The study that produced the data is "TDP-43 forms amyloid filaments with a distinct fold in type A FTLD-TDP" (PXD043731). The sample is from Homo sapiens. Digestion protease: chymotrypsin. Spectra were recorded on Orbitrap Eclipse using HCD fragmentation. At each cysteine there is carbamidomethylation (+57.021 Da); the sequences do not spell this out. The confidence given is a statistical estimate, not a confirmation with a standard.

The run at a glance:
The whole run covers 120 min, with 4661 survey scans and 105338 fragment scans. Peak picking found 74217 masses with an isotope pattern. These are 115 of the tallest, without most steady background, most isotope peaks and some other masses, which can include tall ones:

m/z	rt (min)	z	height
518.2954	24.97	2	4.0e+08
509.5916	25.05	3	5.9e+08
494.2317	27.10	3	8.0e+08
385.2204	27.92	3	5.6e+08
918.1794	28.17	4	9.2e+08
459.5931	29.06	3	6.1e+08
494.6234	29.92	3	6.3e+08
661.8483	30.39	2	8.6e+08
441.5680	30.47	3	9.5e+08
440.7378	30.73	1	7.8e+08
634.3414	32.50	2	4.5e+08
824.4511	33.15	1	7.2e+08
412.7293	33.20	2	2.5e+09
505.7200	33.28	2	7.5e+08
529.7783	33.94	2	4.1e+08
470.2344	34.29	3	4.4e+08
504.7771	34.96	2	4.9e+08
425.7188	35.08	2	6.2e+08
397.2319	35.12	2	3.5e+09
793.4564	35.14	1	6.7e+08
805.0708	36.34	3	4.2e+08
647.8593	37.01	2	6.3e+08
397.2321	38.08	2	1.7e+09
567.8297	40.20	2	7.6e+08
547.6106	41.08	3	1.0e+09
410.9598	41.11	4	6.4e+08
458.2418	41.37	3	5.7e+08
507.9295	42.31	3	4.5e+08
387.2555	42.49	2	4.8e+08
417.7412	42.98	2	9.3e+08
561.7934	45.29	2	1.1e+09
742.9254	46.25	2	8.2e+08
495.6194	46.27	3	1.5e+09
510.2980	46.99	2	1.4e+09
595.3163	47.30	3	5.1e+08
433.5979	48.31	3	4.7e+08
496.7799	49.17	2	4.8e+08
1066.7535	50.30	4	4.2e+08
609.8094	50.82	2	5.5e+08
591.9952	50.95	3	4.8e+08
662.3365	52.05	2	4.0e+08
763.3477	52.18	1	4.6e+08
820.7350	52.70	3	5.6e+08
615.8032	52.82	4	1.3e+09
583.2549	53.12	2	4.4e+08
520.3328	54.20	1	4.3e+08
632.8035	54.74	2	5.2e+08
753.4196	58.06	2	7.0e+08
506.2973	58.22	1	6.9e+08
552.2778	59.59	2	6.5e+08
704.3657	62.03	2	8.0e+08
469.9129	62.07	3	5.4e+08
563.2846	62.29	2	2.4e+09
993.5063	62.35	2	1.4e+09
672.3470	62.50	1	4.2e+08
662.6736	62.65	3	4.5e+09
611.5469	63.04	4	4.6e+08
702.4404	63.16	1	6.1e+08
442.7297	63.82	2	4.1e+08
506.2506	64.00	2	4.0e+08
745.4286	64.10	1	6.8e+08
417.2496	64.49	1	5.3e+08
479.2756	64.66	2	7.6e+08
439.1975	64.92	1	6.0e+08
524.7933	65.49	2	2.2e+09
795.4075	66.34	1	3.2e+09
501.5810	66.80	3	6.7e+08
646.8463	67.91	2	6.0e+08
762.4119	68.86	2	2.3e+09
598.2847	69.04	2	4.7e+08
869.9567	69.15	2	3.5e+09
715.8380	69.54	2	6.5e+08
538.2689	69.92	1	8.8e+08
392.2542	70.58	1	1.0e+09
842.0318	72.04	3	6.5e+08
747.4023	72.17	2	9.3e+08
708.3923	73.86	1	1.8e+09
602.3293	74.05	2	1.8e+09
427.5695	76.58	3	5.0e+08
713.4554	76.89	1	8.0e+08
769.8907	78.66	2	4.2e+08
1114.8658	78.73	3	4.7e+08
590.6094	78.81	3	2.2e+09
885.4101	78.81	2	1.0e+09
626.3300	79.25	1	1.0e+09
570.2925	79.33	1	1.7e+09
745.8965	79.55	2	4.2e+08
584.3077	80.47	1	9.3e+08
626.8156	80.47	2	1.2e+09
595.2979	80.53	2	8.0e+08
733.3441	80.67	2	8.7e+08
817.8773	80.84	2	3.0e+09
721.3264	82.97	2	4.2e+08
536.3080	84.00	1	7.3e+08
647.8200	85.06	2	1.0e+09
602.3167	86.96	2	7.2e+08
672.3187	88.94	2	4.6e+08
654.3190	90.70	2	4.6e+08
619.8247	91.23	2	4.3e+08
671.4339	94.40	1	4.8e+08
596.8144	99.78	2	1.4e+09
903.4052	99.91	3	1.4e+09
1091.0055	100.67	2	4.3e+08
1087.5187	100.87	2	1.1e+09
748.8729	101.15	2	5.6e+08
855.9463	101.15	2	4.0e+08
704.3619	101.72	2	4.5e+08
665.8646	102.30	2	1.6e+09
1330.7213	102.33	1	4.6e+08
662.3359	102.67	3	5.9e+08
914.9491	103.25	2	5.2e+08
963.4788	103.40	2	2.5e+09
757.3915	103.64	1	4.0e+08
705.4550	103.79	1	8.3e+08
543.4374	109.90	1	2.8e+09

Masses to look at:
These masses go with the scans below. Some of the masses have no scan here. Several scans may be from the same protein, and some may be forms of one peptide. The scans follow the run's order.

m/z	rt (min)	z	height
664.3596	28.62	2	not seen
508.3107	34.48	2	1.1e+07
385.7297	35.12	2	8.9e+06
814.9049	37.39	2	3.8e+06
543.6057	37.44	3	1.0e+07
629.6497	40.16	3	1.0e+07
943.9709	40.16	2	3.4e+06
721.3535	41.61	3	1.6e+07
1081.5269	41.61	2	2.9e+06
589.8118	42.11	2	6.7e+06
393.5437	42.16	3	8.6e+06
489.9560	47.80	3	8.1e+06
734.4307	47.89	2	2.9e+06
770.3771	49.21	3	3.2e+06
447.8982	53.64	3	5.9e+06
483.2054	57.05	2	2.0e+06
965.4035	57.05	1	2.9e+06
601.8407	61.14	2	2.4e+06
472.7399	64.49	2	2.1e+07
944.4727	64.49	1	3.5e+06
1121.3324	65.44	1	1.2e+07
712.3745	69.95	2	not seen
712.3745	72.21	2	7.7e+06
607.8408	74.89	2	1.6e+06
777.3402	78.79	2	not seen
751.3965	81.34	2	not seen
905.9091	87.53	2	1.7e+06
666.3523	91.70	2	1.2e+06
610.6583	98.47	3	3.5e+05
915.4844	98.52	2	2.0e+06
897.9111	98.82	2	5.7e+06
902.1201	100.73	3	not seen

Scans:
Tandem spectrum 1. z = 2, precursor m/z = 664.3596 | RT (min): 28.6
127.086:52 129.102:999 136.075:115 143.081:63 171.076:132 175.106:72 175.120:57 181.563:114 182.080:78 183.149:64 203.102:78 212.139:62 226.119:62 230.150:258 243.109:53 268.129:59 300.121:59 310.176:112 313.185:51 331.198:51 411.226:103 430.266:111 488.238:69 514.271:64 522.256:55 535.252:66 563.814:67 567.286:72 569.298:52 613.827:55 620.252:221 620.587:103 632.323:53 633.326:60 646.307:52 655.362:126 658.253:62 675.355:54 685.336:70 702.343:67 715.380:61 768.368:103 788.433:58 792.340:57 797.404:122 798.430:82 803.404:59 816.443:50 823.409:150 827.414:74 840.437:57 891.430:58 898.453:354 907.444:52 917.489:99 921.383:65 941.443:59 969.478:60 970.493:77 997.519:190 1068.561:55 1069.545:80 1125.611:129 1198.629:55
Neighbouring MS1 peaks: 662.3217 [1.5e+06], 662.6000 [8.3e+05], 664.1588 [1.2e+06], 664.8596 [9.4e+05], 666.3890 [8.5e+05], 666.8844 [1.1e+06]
What each peak is: Y immonium 136.075, a2 175.106, y1 182.080, b2 203.102, y2 310.176, b3-18 313.185, b3 331.198, y3 411.226, b4 430.266, y4-18 522.256, y11^2+ 613.827, parent-18^2+ 655.362, y7 797.404, y8 898.453, b9 917.489, y9 997.519, y10 1125.611
Putative peptide: TTKVTGSLETKY, high

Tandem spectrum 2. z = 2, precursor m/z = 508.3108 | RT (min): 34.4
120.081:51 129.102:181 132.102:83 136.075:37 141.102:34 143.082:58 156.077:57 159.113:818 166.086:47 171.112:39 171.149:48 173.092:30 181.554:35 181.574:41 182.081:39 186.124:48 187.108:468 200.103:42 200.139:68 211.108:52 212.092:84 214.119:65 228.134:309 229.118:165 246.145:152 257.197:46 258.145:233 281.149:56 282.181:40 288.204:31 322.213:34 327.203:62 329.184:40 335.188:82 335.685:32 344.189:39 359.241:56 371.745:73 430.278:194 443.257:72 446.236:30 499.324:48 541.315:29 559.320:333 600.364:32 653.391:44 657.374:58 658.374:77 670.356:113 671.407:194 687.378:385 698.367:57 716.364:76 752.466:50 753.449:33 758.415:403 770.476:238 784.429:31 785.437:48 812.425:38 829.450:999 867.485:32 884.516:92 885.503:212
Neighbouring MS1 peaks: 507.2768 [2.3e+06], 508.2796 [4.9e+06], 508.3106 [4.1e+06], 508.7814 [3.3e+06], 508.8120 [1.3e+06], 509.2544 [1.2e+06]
What each peak is: y1 132.102, y2-18 228.134, y2-17 229.118, y2 246.145, b2 257.197, b6-18^2+ 327.203, b4 499.324, b5 600.364, b6-18 653.391, b6 671.407, b7-18 752.466, b7-17 753.449, b7 770.476, b8-17 867.485, b8 884.516
Putative peptide: KKLETAVNL, high

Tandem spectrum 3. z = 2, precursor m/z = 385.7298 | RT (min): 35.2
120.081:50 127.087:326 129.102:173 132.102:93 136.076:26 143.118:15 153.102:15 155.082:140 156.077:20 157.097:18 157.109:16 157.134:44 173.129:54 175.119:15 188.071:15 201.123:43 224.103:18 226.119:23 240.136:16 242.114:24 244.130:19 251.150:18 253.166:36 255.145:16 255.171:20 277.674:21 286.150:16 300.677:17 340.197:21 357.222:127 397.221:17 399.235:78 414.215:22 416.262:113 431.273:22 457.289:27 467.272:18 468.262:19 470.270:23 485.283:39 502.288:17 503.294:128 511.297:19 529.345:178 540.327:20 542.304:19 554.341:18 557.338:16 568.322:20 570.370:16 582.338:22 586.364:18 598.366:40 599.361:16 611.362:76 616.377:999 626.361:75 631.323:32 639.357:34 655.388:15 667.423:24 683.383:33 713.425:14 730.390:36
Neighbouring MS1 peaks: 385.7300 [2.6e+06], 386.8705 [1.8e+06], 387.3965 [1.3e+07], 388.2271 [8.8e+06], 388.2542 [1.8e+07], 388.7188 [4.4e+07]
What each peak is: a2 127.087, y1 132.102, b2 155.082, int(SI-28) 173.129, int(SI) 201.123, b3-18 224.103, b3 242.114, y7^2+ 357.222, y4-17 399.235, y4 416.262, b5 511.297, y5 529.345, a6 540.327, b6 568.322, int(PSIRGA) 582.338, y6-18 598.366, a7 611.362, y6 616.377, b7 639.357, y7 713.425
Putative peptide: GPSIRGAL, high

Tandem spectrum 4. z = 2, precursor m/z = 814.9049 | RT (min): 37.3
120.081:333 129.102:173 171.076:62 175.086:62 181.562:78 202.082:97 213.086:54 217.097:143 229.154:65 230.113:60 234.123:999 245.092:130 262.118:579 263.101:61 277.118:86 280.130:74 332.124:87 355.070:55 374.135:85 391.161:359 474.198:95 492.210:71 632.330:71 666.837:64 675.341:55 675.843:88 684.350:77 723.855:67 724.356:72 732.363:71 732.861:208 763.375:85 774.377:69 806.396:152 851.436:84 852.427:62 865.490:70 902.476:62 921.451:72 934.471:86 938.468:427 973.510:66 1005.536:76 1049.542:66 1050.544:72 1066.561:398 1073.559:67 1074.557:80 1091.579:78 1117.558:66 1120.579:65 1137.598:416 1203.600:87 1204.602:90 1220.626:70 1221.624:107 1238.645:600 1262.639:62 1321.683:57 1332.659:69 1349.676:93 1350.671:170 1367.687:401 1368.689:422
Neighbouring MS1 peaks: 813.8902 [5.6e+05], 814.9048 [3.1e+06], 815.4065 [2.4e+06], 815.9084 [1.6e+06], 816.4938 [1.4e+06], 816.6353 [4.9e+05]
What each peak is: F immonium 120.081, int(SN) 202.082, int(TQ) 230.113, a2 234.123, b2-17 245.092, b2 262.118, y2-17 263.101, int(FE) 277.118, y2 280.130, b3-17 374.135, b3 391.161, b4-18 474.198, b4 492.210, b12^2+ 675.341, b12^2+ iso1 675.843, y12^2+ 684.350, b13-17^2+ 723.855, b13-17^2+ iso1 724.356, b13^2+ 732.363, parent-17^2+ 806.396, y7 851.436, b8 934.471, y8 938.468, y9-17 1049.542, y9-17 iso1 1050.544, y9 1066.561, b10-17 1117.558, y10-17 1120.579, y10 1137.598, y11-18 1220.626, y11-17 1221.624, y11 1238.645, b11 1262.639, a12 1321.683, b12-17 1332.659, b12 1349.676, y12-17 1350.671, y12 1367.687, y12 iso1 1368.689
Putative peptide: NFETAKSRVTQSNF, high

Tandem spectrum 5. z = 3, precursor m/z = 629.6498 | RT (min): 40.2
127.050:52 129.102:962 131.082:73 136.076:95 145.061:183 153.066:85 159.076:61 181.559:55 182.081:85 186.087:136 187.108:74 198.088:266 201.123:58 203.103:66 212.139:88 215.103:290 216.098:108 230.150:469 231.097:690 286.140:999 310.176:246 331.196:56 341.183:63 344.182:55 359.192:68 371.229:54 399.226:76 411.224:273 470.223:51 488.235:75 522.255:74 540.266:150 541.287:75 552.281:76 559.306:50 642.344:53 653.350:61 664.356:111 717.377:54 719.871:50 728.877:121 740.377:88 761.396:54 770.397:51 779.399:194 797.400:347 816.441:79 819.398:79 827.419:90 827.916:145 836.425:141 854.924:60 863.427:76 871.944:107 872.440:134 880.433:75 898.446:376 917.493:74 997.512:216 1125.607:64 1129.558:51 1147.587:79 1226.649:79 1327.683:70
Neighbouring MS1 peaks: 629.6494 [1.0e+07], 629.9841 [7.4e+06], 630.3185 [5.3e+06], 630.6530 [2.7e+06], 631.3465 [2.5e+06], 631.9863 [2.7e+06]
Against scan 1, this peptide measures about 559.22 Da heavier. Shared peaks include that scan's y1, y2, y3, y7, y8, y9 and y10.
What each peak is: b2-18 127.050, int(SA-28) 131.082, Y immonium 136.076, b2 145.061, int(SA) 159.076, y1 182.081, int(AN) 186.087, b3-18 198.088, int(VT) 201.123, int(TT) 203.103, int(TK-18) 212.139, b3 216.098, int(TK) 230.150, int(TE) 231.097, y2 310.176, int(TTK) 331.196, int(ETK-18) 341.183, int(LET) 344.182, int(ETK) 359.192, y3 411.224, y4-18 522.255, y4 540.266, y5 653.350, y12^2+ 664.356, y13-18^2+ 719.871, y13^2+ 728.877, y6 740.377, y14-18^2+ 770.397, y14^2+ 779.399, y7 797.400, y15-18^2+ 827.419, y15-17^2+ 827.916, y15^2+ 836.425, y16-17^2+ 863.427, y16^2+ 871.944, y16^2+ iso1 872.440, y8-18 880.433, y8 898.446, y9 997.512, y10 1125.607, b12-18 1129.558, y11 1226.649
Putative peptide: GSANTETTKVTGSLETKY, high

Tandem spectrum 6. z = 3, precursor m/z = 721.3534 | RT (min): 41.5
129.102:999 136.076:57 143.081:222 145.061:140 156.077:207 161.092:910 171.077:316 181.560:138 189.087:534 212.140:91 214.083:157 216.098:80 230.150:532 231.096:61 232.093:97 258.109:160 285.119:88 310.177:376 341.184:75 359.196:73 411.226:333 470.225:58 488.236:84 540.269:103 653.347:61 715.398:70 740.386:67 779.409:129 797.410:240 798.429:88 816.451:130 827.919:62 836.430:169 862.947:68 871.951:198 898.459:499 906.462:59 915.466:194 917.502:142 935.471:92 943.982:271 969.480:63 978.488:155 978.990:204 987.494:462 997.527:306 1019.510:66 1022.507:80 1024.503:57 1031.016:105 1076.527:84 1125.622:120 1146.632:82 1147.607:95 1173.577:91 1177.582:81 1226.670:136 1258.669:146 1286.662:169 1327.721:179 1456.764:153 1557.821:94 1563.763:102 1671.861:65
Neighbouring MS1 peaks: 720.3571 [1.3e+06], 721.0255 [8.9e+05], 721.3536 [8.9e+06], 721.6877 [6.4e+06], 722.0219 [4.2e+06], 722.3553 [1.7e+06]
Relative to scan 5, the neutral mass is about 275.11 Da heavier. Shared peaks include that scan's y7, y8, y9, y10, y11, y14^2+, y15^2+ and y16^2+.
What each peak is: Y immonium 136.076, int(SG) 145.061, a2 161.092, b2-18 171.077, b2 189.087, int(TK-18) 212.140, int(SSG-18) 214.083, int(NT) 216.098, int(TK) 230.150, int(SSG) 232.093, b3-18 258.109, y2 310.177, int(ETK-18) 341.184, int(ETK) 359.196, y3 411.226, y4 540.269, y5 653.347, y6 740.386, y14^2+ 779.409, y7 797.410, y15-17^2+ 827.919, y15^2+ 836.430, y16-18^2+ 862.947, y16^2+ 871.951, y8 898.459, y17-18^2+ 906.462, y17^2+ 915.466, y18-17^2+ 935.471, y18^2+ 943.982, y19-18^2+ 978.488, y19-17^2+ 978.990, y19^2+ 987.494, y9 997.527, y20-17^2+ 1022.507, y20^2+ 1031.016, y10 1125.622, y11 1226.670, y12 1327.721, y13 1456.764, y14 1557.821, y15 1671.861
Putative peptide: TSSGSANTETTKVTGSLETKY, high

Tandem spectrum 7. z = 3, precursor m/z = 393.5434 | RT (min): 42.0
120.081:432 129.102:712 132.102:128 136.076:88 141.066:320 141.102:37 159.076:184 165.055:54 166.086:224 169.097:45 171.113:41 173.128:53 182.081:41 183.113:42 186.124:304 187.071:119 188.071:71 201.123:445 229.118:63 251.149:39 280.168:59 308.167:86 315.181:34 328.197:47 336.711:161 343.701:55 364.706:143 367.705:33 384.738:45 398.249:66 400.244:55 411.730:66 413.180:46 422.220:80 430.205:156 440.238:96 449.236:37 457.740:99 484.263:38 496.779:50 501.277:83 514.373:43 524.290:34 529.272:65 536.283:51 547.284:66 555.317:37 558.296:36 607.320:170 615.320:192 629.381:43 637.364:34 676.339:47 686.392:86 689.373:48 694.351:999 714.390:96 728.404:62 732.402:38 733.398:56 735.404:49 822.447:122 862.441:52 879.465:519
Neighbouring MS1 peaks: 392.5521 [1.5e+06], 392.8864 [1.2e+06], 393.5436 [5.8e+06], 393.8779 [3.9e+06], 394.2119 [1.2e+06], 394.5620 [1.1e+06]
What each peak is: F immonium 120.081, a2 159.076, y1 166.086, int(LG) 171.113, int(GK) 186.124, b2 187.071, int(DL-28) 201.123, int(DL) 229.118, y7^2+ 411.730, int(SARD) 430.205, y8^2+ 440.238, b9^2+ 457.740, y9^2+ 496.779, y4 536.283, y5 607.320, y6-18 676.339, y6 694.351, y7 822.447, y8-17 862.441, y8 879.465
Putative peptide: ADLGKSARDVF, high

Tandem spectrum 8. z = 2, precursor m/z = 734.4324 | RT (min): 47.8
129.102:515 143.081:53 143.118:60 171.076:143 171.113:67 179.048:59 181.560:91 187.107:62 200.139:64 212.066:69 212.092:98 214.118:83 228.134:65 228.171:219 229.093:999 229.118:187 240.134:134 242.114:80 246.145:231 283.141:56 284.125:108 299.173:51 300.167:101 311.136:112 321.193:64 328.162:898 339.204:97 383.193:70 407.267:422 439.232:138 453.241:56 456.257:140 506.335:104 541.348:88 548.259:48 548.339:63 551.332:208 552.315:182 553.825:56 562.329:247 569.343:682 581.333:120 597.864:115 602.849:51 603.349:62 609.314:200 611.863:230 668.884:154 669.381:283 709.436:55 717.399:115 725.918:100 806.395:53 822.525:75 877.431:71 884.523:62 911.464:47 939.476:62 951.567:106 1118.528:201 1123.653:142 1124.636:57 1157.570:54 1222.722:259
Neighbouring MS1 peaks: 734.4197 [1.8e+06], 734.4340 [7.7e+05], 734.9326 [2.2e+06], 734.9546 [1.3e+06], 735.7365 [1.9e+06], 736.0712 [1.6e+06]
Compared with scan 2, this peptide measures about 452.24 Da heavier. Shared peaks include scan 2's y2. Shifted by that mass: that scan's b2 to 709.436 (b6 here), b4 to 951.567 (b8 here), b6 to 1123.653 (b10 here), b7 to 1222.722 (b11 here).
What each peak is: y2-18 228.134, y2-17 229.118, b2 240.134, y2 246.145, b3-18 321.193, b3 339.204, b4 453.241, b10^2+ 562.329, b11-17^2+ 603.349, b11^2+ 611.863, b12^2+ 668.884, b6 709.436, parent-17^2+ 725.918, b7 822.525, b8 951.567, b10 1123.653, b11 1222.722
Putative peptide: (-17.03)-QKVNKKLETAVNL, high

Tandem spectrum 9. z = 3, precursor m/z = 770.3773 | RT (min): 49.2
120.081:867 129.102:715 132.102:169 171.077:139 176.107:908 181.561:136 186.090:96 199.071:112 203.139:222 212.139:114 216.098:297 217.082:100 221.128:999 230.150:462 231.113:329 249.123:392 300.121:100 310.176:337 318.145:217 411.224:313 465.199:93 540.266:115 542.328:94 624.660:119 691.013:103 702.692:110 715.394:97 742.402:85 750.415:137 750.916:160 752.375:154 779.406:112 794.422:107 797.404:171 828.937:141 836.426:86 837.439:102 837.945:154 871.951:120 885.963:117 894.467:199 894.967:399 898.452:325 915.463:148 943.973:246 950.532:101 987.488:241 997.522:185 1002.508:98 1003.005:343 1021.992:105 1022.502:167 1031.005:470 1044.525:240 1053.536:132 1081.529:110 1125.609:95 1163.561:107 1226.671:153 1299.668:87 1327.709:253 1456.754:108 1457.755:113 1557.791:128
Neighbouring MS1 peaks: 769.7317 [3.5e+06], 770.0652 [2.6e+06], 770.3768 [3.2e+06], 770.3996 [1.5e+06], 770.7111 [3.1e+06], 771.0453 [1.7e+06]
Relative to scan 6, the neutral mass is about 147.07 Da heavier. Recurring here: that scan's y14, y14^2+, y15^2+, y16^2+, y17^2+, y18^2+, y19^2+ and y20^2+.
What each peak is: F immonium 120.081, int(TK-18) 212.139, int(NT) 216.098, a2 221.128, int(TK) 230.150, b2-18 231.113, b2 249.123, y2 310.176, b3-18 318.145, y3 411.224, y4 540.266, y14^2+ 779.406, y7 797.404, y15^2+ 836.426, y16^2+ 871.951, y8 898.452, y17^2+ 915.463, y18^2+ 943.973, y19^2+ 987.488, y9 997.522, y20-18^2+ 1021.992, y20-18^2+ iso1 1022.502, y20^2+ 1031.005, y21^2+ 1081.529, y10 1125.609, y11 1226.671, y12 1327.709, y13 1456.754, y13 iso1 1457.755, y14 1557.791
Putative peptide: FTSSGSANTETTKVTGSLETKY, high

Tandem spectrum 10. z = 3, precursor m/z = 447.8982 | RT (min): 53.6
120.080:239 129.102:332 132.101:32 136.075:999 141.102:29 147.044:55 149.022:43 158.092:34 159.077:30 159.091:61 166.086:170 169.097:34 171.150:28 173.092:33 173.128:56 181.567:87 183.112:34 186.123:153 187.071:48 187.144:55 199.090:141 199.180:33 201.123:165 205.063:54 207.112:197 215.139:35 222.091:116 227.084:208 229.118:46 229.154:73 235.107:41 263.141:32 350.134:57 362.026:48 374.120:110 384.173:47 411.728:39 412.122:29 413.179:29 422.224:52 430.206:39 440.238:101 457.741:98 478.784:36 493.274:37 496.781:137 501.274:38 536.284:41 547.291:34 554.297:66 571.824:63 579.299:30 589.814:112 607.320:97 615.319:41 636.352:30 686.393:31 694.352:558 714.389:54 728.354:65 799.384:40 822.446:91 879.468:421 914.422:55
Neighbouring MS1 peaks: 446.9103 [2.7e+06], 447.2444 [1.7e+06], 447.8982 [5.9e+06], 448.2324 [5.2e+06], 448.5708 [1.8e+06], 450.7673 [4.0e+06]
Against scan 7, this peptide measures about 163.06 Da heavier. Recurring here: scan 7's y4, y5, y6, y7, y7^2+, y8, y8^2+ and y9^2+. Moved by the same mass: that scan's b2 to 350.134 (b3 here).
What each peak is: F immonium 120.080, Y immonium 136.075, int(SA) 159.077, y1 166.086, int(GK) 186.123, int(AD) 187.071, int(DL-28) 201.123, a2 207.112, int(DL) 229.118, b2 235.107, b3 350.134, y7^2+ 411.728, int(SARD) 430.206, y8^2+ 440.238, y9^2+ 496.781, y4 536.284, y10^2+ 554.297, y11^2+ 589.814, y5 607.320, y6 694.352, y7 822.446, y8 879.468
Putative peptide: YADLGKSARDVF, high

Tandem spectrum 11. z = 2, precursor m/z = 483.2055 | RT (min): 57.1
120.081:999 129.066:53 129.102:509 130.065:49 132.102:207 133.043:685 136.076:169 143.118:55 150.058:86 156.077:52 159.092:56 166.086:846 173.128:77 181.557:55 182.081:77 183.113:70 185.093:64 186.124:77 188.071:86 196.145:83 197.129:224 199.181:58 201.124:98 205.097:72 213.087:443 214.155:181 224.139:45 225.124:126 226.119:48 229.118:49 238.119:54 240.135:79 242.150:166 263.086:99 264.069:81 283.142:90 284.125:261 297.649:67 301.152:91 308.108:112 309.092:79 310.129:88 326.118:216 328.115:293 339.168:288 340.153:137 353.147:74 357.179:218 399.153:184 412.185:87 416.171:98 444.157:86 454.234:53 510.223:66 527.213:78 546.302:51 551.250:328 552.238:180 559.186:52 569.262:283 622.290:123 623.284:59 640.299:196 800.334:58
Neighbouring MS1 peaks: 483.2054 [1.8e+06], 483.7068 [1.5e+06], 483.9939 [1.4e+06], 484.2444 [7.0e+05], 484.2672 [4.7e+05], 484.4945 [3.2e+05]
What each peak is: F immonium 120.081, C(cam) immonium 133.043, y1 166.086, int(DP-28) 185.093, int(ID-28) 201.124, int(DP) 213.087, a2 214.155, b2-18 224.139, b2-17 225.124, int(ID) 229.118, b2 242.150, int(PDA) 284.125, y2-18 308.108, y2 326.118, int(DPD) 328.115, b3-18 339.168, b3-17 340.153, b3 357.179, int(DPDA) 399.153, int(PDAC) 444.157, b4 454.234, b5-18 551.250, b5-17 552.238, b5 569.262, b6-18 622.290, b6 640.299, b7 800.334
Putative peptide: QIDPDACF, high

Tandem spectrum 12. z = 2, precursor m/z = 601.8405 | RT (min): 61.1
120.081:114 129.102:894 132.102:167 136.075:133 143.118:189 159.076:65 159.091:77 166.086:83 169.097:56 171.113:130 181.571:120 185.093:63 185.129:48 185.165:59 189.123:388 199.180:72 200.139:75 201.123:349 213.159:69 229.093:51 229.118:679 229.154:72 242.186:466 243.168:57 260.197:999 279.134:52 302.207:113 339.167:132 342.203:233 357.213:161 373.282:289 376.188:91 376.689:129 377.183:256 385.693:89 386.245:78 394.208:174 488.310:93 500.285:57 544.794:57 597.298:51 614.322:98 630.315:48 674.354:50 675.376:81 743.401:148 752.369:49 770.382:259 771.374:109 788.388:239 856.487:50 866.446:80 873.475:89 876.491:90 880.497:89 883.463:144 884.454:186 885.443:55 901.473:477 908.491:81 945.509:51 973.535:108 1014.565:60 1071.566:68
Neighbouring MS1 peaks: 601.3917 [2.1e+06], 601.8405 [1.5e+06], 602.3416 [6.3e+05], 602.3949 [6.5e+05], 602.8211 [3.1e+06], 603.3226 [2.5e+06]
What each peak is: y1 132.102, b2 159.076, y2-18 171.113, y2 189.123, y3 302.207, b8-18^2+ 385.693, b5 500.285, b6-17 597.298, b6 614.322, b8-18 770.382, b8 788.388, a9 873.475, b9-18 883.463, b9-17 884.454, b9 901.473, b10 1014.565
Putative peptide: SAKVNNSSLIGL, high

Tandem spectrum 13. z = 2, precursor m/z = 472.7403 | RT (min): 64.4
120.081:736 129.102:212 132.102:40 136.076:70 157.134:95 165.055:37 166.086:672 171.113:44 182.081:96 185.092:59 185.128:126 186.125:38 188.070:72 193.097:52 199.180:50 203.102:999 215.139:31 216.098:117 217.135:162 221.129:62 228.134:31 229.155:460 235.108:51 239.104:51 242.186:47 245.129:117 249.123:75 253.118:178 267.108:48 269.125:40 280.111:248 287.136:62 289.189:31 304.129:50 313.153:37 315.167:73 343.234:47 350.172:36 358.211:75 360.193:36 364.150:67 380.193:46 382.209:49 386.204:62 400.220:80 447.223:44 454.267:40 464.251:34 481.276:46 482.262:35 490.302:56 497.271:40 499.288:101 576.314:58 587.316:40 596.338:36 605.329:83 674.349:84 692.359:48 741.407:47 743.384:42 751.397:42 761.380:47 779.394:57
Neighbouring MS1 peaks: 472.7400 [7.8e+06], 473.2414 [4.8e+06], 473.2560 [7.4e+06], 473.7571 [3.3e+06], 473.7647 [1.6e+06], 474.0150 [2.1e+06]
What each peak is: F immonium 120.081, y1 166.086, y2-18 235.108, b2 242.186, y2 253.118, b3 343.234, int(TFD) 364.150, b4 490.302, b5-18 587.316, b5 605.329, b6-18 674.349, b6 692.359, a7 751.397, b7-18 761.380, b7 779.394
Putative peptide: KLTFDSSF, high

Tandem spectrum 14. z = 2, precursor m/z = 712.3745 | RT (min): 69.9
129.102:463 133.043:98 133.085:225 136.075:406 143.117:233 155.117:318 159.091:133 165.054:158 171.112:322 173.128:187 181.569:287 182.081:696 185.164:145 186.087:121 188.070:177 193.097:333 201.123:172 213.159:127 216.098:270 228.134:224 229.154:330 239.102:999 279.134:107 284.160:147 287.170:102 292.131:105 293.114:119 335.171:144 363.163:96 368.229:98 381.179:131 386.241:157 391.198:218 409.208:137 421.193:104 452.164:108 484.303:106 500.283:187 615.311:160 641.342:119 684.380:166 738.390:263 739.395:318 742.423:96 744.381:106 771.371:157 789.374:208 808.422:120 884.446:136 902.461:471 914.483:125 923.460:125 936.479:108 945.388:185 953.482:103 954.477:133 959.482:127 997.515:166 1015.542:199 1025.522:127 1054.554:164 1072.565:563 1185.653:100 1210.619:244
What each peak is: Y immonium 136.075, y1 182.081, int(GLG) 228.134, y2 239.102, b3 287.170, b4-18 368.229, b4 386.241, y4-18 391.198, y4 409.208, b5 500.283, b6 615.311, b8-18 771.371, b8 789.374, b9-18 884.446, b9 902.461, b10 1015.542, b11-18 1054.554, b11 1072.565, b12 1185.653
Putative peptide: SAKVNN(+0.98)SSLIGLGY, fairly high

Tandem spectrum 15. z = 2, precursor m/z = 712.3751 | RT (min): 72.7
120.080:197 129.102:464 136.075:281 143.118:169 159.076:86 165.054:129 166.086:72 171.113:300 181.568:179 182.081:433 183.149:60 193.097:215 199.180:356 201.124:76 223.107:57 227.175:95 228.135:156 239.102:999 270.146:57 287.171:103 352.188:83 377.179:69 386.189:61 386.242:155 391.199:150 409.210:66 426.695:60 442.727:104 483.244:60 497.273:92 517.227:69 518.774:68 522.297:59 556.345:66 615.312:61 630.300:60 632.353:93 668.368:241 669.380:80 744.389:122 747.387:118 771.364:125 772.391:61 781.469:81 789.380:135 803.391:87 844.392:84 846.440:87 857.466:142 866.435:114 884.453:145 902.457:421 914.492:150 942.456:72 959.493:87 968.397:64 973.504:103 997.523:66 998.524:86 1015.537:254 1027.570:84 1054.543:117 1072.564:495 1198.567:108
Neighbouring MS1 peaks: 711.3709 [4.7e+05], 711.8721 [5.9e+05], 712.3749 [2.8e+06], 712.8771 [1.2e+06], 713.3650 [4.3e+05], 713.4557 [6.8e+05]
The same precursor as scan 14, but 3 min later. Shared peaks include scan 14's b6, b8, b9, b10, b11, y1, y2 and y4.
What each peak is: Y immonium 136.075, int(IG-28) 143.118, b2 159.076, int(IG) 171.113, y1 182.081, int(LI-28) 199.180, int(SL) 201.124, int(LI) 227.175, int(GLG) 228.135, y2 239.102, b3-17 270.146, b3 287.171, y3 352.188, b8-18^2+ 386.189, b4 386.242, y4-18 391.199, y4 409.210, b9-18^2+ 442.727, y5 522.297, b6 615.312, b8-18 771.364, b8 789.380, b9-18 884.453, b9 902.457, b10-18 997.523, b10-17 998.524, b10 1015.537, b11-18 1054.543, b11 1072.564
Putative peptide: SAKVNN(+0.98)SSLIGLGY, low or SAKVN(+0.98)NSSLIGLGY, low
Same sequence; the site is what is uncertain.

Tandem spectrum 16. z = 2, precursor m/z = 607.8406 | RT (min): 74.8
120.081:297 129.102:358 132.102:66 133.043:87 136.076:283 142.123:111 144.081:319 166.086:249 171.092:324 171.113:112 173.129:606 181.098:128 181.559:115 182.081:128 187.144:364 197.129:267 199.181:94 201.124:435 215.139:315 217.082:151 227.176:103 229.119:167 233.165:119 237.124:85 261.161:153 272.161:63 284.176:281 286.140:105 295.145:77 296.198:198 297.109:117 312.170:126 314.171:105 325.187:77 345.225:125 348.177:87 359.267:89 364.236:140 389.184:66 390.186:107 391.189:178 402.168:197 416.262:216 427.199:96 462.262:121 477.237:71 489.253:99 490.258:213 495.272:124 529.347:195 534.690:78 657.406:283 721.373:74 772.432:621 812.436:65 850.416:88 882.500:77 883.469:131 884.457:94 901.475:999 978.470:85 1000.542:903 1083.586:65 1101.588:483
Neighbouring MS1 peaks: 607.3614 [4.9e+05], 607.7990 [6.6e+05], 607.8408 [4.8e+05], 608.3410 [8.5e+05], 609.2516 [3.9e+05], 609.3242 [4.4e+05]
What each peak is: y1 132.102, y2-18 171.113, int(TV-28) 173.129, a2 187.144, b2-18 197.129, int(TV) 201.124, b2 215.139, int(VE) 229.119, b3-18 296.198, y3 345.225, y4 416.262, y5 529.347, y6 657.406, y7 772.432, y8-18 883.469, y8-17 884.457, y8 901.475, y9 1000.542, b10 1083.586, y10 1101.588
Putative peptide: ITVEDQLARGL, high

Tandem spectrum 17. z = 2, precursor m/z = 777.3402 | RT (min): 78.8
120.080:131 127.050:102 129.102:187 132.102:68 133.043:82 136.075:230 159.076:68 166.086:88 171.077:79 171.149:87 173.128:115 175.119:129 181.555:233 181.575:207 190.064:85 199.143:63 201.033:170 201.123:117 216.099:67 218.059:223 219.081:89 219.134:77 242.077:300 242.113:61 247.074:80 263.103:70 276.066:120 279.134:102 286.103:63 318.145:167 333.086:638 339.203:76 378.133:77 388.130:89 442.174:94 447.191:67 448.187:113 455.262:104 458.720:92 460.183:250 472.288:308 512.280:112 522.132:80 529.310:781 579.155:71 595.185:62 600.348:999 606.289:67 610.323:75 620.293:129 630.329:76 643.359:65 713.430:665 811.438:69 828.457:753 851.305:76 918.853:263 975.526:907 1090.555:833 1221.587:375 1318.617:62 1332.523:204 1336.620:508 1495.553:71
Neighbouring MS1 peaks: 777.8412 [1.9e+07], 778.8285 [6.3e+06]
What each peak is: F immonium 120.080, C(cam) immonium 133.043, int(SI-28) 173.128, y1 175.119, a2 190.064, int(SI) 201.123, b2 218.059, int(DM-28) 219.081, int(GPS) 242.113, int(DM) 247.074, int(DF) 263.103, int(CD) 276.066, b3 333.086, int(IAGP) 339.203, y4-17 455.262, y4 472.288, y5-17 512.280, int(CDMD) 522.132, y5 529.310, b5 579.155, y6 600.348, y7 713.430, y8-17 811.438, y8 828.457, y9 975.526, y10 1090.555, y11 1221.587, y12-18 1318.617, y12 1336.620
Putative peptide: GCDMDFDIAGPSIR, high

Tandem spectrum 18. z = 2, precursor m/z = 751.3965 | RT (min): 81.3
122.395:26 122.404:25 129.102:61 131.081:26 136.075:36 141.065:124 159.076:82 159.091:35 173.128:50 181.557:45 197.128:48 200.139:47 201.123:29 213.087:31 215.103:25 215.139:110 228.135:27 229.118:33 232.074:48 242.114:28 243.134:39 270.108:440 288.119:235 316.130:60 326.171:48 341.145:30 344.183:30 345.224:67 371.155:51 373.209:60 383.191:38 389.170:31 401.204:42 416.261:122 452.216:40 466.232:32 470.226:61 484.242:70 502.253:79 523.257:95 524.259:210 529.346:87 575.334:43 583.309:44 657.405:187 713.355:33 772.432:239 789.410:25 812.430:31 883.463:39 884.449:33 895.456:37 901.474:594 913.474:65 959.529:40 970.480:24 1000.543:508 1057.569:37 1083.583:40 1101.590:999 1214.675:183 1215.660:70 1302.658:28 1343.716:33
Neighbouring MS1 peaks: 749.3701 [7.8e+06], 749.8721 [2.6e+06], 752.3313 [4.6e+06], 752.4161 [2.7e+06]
Against scan 16, this peptide measures about 287.11 Da heavier. The peaks in common include scan 16's y3, y4, y5, y6, y7, y8, y9 and y10. Shifted by that mass: that scan's b2 to 502.253 (b5 here).
What each peak is: a2 131.081, b2-18 141.065, b2 159.076, int(TV-28) 173.128, int(IT-18) 197.128, int(TV) 201.123, int(IT) 215.139, int(VE) 229.118, int(EI) 243.134, b3-18 270.108, b3 288.119, int(TEI-18) 326.171, int(TEI) 344.183, y3 345.224, a4 373.209, b4-18 383.191, b4 401.204, y4 416.261, b5-18 484.242, b5 502.253, y5 529.346, b6-18 583.309, y6 657.405, y7 772.432, y8-18 883.463, y8-17 884.449, y8 901.474, y9 1000.543, y10-18 1083.583, y10 1101.590, y11 1214.675, y12 1343.716
Putative peptide: GTEITVEDQLARGL, high

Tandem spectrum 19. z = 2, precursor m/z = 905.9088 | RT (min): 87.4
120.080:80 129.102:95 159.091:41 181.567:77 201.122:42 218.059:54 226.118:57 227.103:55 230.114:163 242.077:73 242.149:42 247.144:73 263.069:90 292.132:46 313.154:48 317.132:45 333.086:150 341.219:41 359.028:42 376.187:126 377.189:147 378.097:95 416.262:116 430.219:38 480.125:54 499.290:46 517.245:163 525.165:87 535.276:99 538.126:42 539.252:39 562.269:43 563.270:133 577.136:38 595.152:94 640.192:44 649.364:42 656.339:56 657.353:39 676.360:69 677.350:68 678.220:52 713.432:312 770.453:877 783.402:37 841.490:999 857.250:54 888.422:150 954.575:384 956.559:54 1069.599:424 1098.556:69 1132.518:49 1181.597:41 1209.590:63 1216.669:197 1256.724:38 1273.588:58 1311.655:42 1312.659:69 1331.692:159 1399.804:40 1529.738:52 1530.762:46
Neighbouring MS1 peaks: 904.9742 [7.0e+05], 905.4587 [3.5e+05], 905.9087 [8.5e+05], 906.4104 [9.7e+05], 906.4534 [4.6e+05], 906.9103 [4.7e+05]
What each peak is: F immonium 120.080, int(SI) 201.122, b2 218.059, int(AGP) 226.118, y3-18 242.149, int(DM(+15.99)) 263.069, int(AGPS) 313.154, b3 333.086, int(FDI) 376.187, int(DM(+15.99)D) 378.097, y4 416.262, b4 480.125, int(DM(+15.99)DF) 525.165, int(CDM(+15.99)D) 538.126, b5-18 577.136, b5 595.152, y13-18^2+ 657.353, b6-64 678.220, y7 713.432, y8 770.453, y9 841.490, b7 857.250, y10 954.575, y11 1069.599, y12 1216.669, y13 1331.692
Putative peptide: GCDM(+15.99)DFDIAGPSIRGAL, high

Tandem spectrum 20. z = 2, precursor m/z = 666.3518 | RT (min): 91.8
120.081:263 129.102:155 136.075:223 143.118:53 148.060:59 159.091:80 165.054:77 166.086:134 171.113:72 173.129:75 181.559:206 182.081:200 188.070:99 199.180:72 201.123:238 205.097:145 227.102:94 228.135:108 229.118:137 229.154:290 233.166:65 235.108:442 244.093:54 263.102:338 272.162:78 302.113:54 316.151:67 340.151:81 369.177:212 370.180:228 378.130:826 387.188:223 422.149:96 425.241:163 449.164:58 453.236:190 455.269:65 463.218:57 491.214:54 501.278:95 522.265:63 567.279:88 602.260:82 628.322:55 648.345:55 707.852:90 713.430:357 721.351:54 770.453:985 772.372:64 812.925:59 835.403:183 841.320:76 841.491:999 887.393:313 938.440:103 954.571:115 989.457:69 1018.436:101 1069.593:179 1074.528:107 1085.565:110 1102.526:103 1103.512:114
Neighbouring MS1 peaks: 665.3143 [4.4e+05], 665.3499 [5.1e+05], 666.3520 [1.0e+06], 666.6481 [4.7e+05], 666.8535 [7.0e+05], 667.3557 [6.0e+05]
Against scan 19, this peptide measures about 479.11 Da lighter. Shared peaks include that scan's y7, y8, y9, y10 and y11. Moved by the same mass: that scan's b7 to 378.130 (b3 here).
What each peak is: F immonium 120.081, int(SI-28) 173.129, int(SI) 201.123, int(DI) 229.118, a2 235.108, b2 263.102, b3 378.130, a4 463.218, b4 491.214, y7 713.430, y8 770.453, y9 841.491, y10 954.571, y11 1069.593
Putative peptide: DFDIAGPSIRGAL, fairly high

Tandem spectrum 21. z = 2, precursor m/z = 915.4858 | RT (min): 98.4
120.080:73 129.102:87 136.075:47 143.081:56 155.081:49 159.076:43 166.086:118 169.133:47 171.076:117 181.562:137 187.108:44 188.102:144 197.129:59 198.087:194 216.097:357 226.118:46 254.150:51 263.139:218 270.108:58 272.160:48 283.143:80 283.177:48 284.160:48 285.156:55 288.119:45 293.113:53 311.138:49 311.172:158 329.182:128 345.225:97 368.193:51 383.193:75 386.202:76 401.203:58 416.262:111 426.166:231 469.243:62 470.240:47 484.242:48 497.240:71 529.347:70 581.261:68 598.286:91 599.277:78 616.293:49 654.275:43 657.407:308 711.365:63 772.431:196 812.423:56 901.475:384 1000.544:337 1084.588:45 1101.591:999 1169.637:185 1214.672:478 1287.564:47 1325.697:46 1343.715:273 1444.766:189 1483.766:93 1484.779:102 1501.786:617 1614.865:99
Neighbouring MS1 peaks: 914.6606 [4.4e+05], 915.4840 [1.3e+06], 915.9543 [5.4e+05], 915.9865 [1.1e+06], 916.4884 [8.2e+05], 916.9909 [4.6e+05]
Relative to scan 18, this peptide measures about 328.18 Da heavier. Recurring here: that scan's y5, y6, y7, y8, y9, y10, y11 and y12. Moved by the same mass: that scan's b3 to 616.293 (b6 here).
What each peak is: int(GT) 159.076, a2 188.102, b2-18 198.087, b2 216.097, int(TLG-18) 254.150, int(GTE-18) 270.108, int(TLG) 272.160, int(GTE) 288.119, b3-18 311.172, b3 329.182, y3 345.225, b4-18 368.193, b4 386.202, int(LGTE) 401.203, y4 416.262, b5-18 469.243, y5 529.347, b6-18 598.286, b6 616.293, y6 657.407, b7-18 711.365, y7 772.431, b8-18 812.423, y8 901.475, y9 1000.544, y10 1101.591, y11 1214.672, y12-18 1325.697, y12 1343.715, y13 1444.766, y14-18 1483.766, y14-18 iso1 1484.779, y14 1501.786, y15 1614.865
Putative peptide: NTLGTEITVEDQLARGL, high

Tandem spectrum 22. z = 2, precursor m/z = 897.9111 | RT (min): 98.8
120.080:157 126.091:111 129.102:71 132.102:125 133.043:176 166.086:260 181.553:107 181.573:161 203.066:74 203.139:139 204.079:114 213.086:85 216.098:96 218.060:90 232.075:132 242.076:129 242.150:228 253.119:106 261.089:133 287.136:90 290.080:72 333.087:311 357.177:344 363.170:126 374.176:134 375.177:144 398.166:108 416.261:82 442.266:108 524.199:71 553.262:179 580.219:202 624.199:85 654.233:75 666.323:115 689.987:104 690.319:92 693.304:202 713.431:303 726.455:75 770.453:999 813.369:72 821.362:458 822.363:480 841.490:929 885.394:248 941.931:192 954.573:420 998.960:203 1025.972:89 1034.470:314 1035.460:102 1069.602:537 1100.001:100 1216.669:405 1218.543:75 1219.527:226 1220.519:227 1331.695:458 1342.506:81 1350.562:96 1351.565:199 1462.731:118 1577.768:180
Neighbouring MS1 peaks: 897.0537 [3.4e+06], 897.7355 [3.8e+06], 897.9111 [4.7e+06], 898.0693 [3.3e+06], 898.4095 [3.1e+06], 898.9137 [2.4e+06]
Compared with scan 19, this peptide measures about 16.00 Da lighter. Recurring here: that scan's y4, y7, y8, y9, y10, y11, y12 and y13.
What each peak is: F immonium 120.080, y1 132.102, C(cam) immonium 133.043, y2 203.139, b2 218.060, y3-18 242.150, b3 333.087, int(DIAG) 357.177, y4 416.261, y7 713.431, y8 770.453, y9 841.490, y10 954.573, y11 1069.602, y12 1216.669, y13 1331.695, y14 1462.731, y15 1577.768
Putative peptide: GCDMDFDIAGPSIRGAL, high

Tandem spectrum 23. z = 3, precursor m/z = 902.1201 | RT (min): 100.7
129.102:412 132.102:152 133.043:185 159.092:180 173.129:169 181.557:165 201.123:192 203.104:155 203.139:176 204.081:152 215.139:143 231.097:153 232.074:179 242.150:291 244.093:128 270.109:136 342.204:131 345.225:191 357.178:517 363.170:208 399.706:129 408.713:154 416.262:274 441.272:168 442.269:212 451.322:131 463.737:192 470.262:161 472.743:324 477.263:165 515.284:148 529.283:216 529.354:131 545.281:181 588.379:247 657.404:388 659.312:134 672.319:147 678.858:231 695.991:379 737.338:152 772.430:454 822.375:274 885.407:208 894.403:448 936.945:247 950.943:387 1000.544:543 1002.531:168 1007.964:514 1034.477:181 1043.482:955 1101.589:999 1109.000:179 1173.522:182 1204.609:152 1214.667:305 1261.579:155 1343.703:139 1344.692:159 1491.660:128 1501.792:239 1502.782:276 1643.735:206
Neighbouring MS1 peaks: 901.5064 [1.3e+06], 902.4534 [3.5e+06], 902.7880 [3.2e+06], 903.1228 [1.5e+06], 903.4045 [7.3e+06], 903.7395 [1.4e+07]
Compared with scan 21, this peptide measures about 874.38 Da heavier. Recurring here: scan 21's y4, y6, y7, y9, y10, y11, y12 and y14.
What each peak is: y1 132.102, W immonium 159.092, a2 203.104, b2 231.097, y3 345.225, int(DQL) 357.178, y4 416.262, y6 657.404, b5 659.312, b12-18^2+ 672.319, y7 772.430, y9 1000.544, y10 1101.589, y11 1214.667, y12 1343.703, y14 1501.792
Putative peptide: TEKWNTDNTLGTEITVEDQLARGL, high

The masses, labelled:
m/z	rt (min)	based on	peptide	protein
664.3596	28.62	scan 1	TTKVTGSLETKY	VDAC1
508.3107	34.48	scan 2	KKLETAVNL	VDAC1
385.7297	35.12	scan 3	GPSIRGAL	VDAC1
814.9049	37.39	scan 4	NFETAKSRVTQSNF	VDAC1
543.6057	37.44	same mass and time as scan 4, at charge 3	NFETAKSRVTQSNF	VDAC1
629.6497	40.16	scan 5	GSANTETTKVTGSLETKY	VDAC1
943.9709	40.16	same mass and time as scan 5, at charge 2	GSANTETTKVTGSLETKY	VDAC1
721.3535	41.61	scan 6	TSSGSANTETTKVTGSLETKY	VDAC1
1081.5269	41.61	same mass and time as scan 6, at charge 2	TSSGSANTETTKVTGSLETKY	VDAC1
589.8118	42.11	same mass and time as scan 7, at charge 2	ADLGKSARDVF	VDAC1
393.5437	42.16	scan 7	ADLGKSARDVF	VDAC1
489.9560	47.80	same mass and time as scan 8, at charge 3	(-17.03)-QKVNKKLETAVNL	VDAC1
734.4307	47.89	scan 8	(-17.03)-QKVNKKLETAVNL	VDAC1
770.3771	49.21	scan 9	FTSSGSANTETTKVTGSLETKY	VDAC1
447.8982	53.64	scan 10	YADLGKSARDVF	VDAC1
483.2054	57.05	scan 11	QIDPDACF	VDAC1
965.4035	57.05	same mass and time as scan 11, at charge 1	QIDPDACF	VDAC1
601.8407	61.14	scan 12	SAKVNNSSLIGL	VDAC1
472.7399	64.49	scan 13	KLTFDSSF	VDAC1
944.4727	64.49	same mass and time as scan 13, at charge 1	KLTFDSSF	VDAC1
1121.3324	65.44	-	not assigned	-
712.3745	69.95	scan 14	SAKVNN(+0.98)SSLIGLGY	VDAC1
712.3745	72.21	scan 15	SAKVNN(+0.98)SSLIGLGY (site uncertain)	VDAC1
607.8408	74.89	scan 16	ITVEDQLARGL	VDAC1
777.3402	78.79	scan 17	GCDMDFDIAGPSIR	VDAC1
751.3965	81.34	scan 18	GTEITVEDQLARGL	VDAC1
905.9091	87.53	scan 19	GCDM(+15.99)DFDIAGPSIRGAL	VDAC1
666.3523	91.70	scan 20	DFDIAGPSIRGAL	VDAC1
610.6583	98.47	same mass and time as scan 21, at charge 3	NTLGTEITVEDQLARGL	VDAC1
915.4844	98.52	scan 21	NTLGTEITVEDQLARGL	VDAC1
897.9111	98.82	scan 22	GCDMDFDIAGPSIRGAL	VDAC1
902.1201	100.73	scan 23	TEKWNTDNTLGTEITVEDQLARGL	VDAC1

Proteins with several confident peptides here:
- Scans 1, 2, 3, 4, 5, 6, 7, 8, 9, 10, 11, 12, 13, 14, 15, 16, 17, 18, 19, 20, 21, 22 and 23: 21 peptides of Non-selective voltage-gated ion channel VDAC1 (VDAC1, P21796). These scans cover residues 7-18, 41-62, 72-103, 126-142, 156-169, 196-208 and 226-247 of its 283 residues.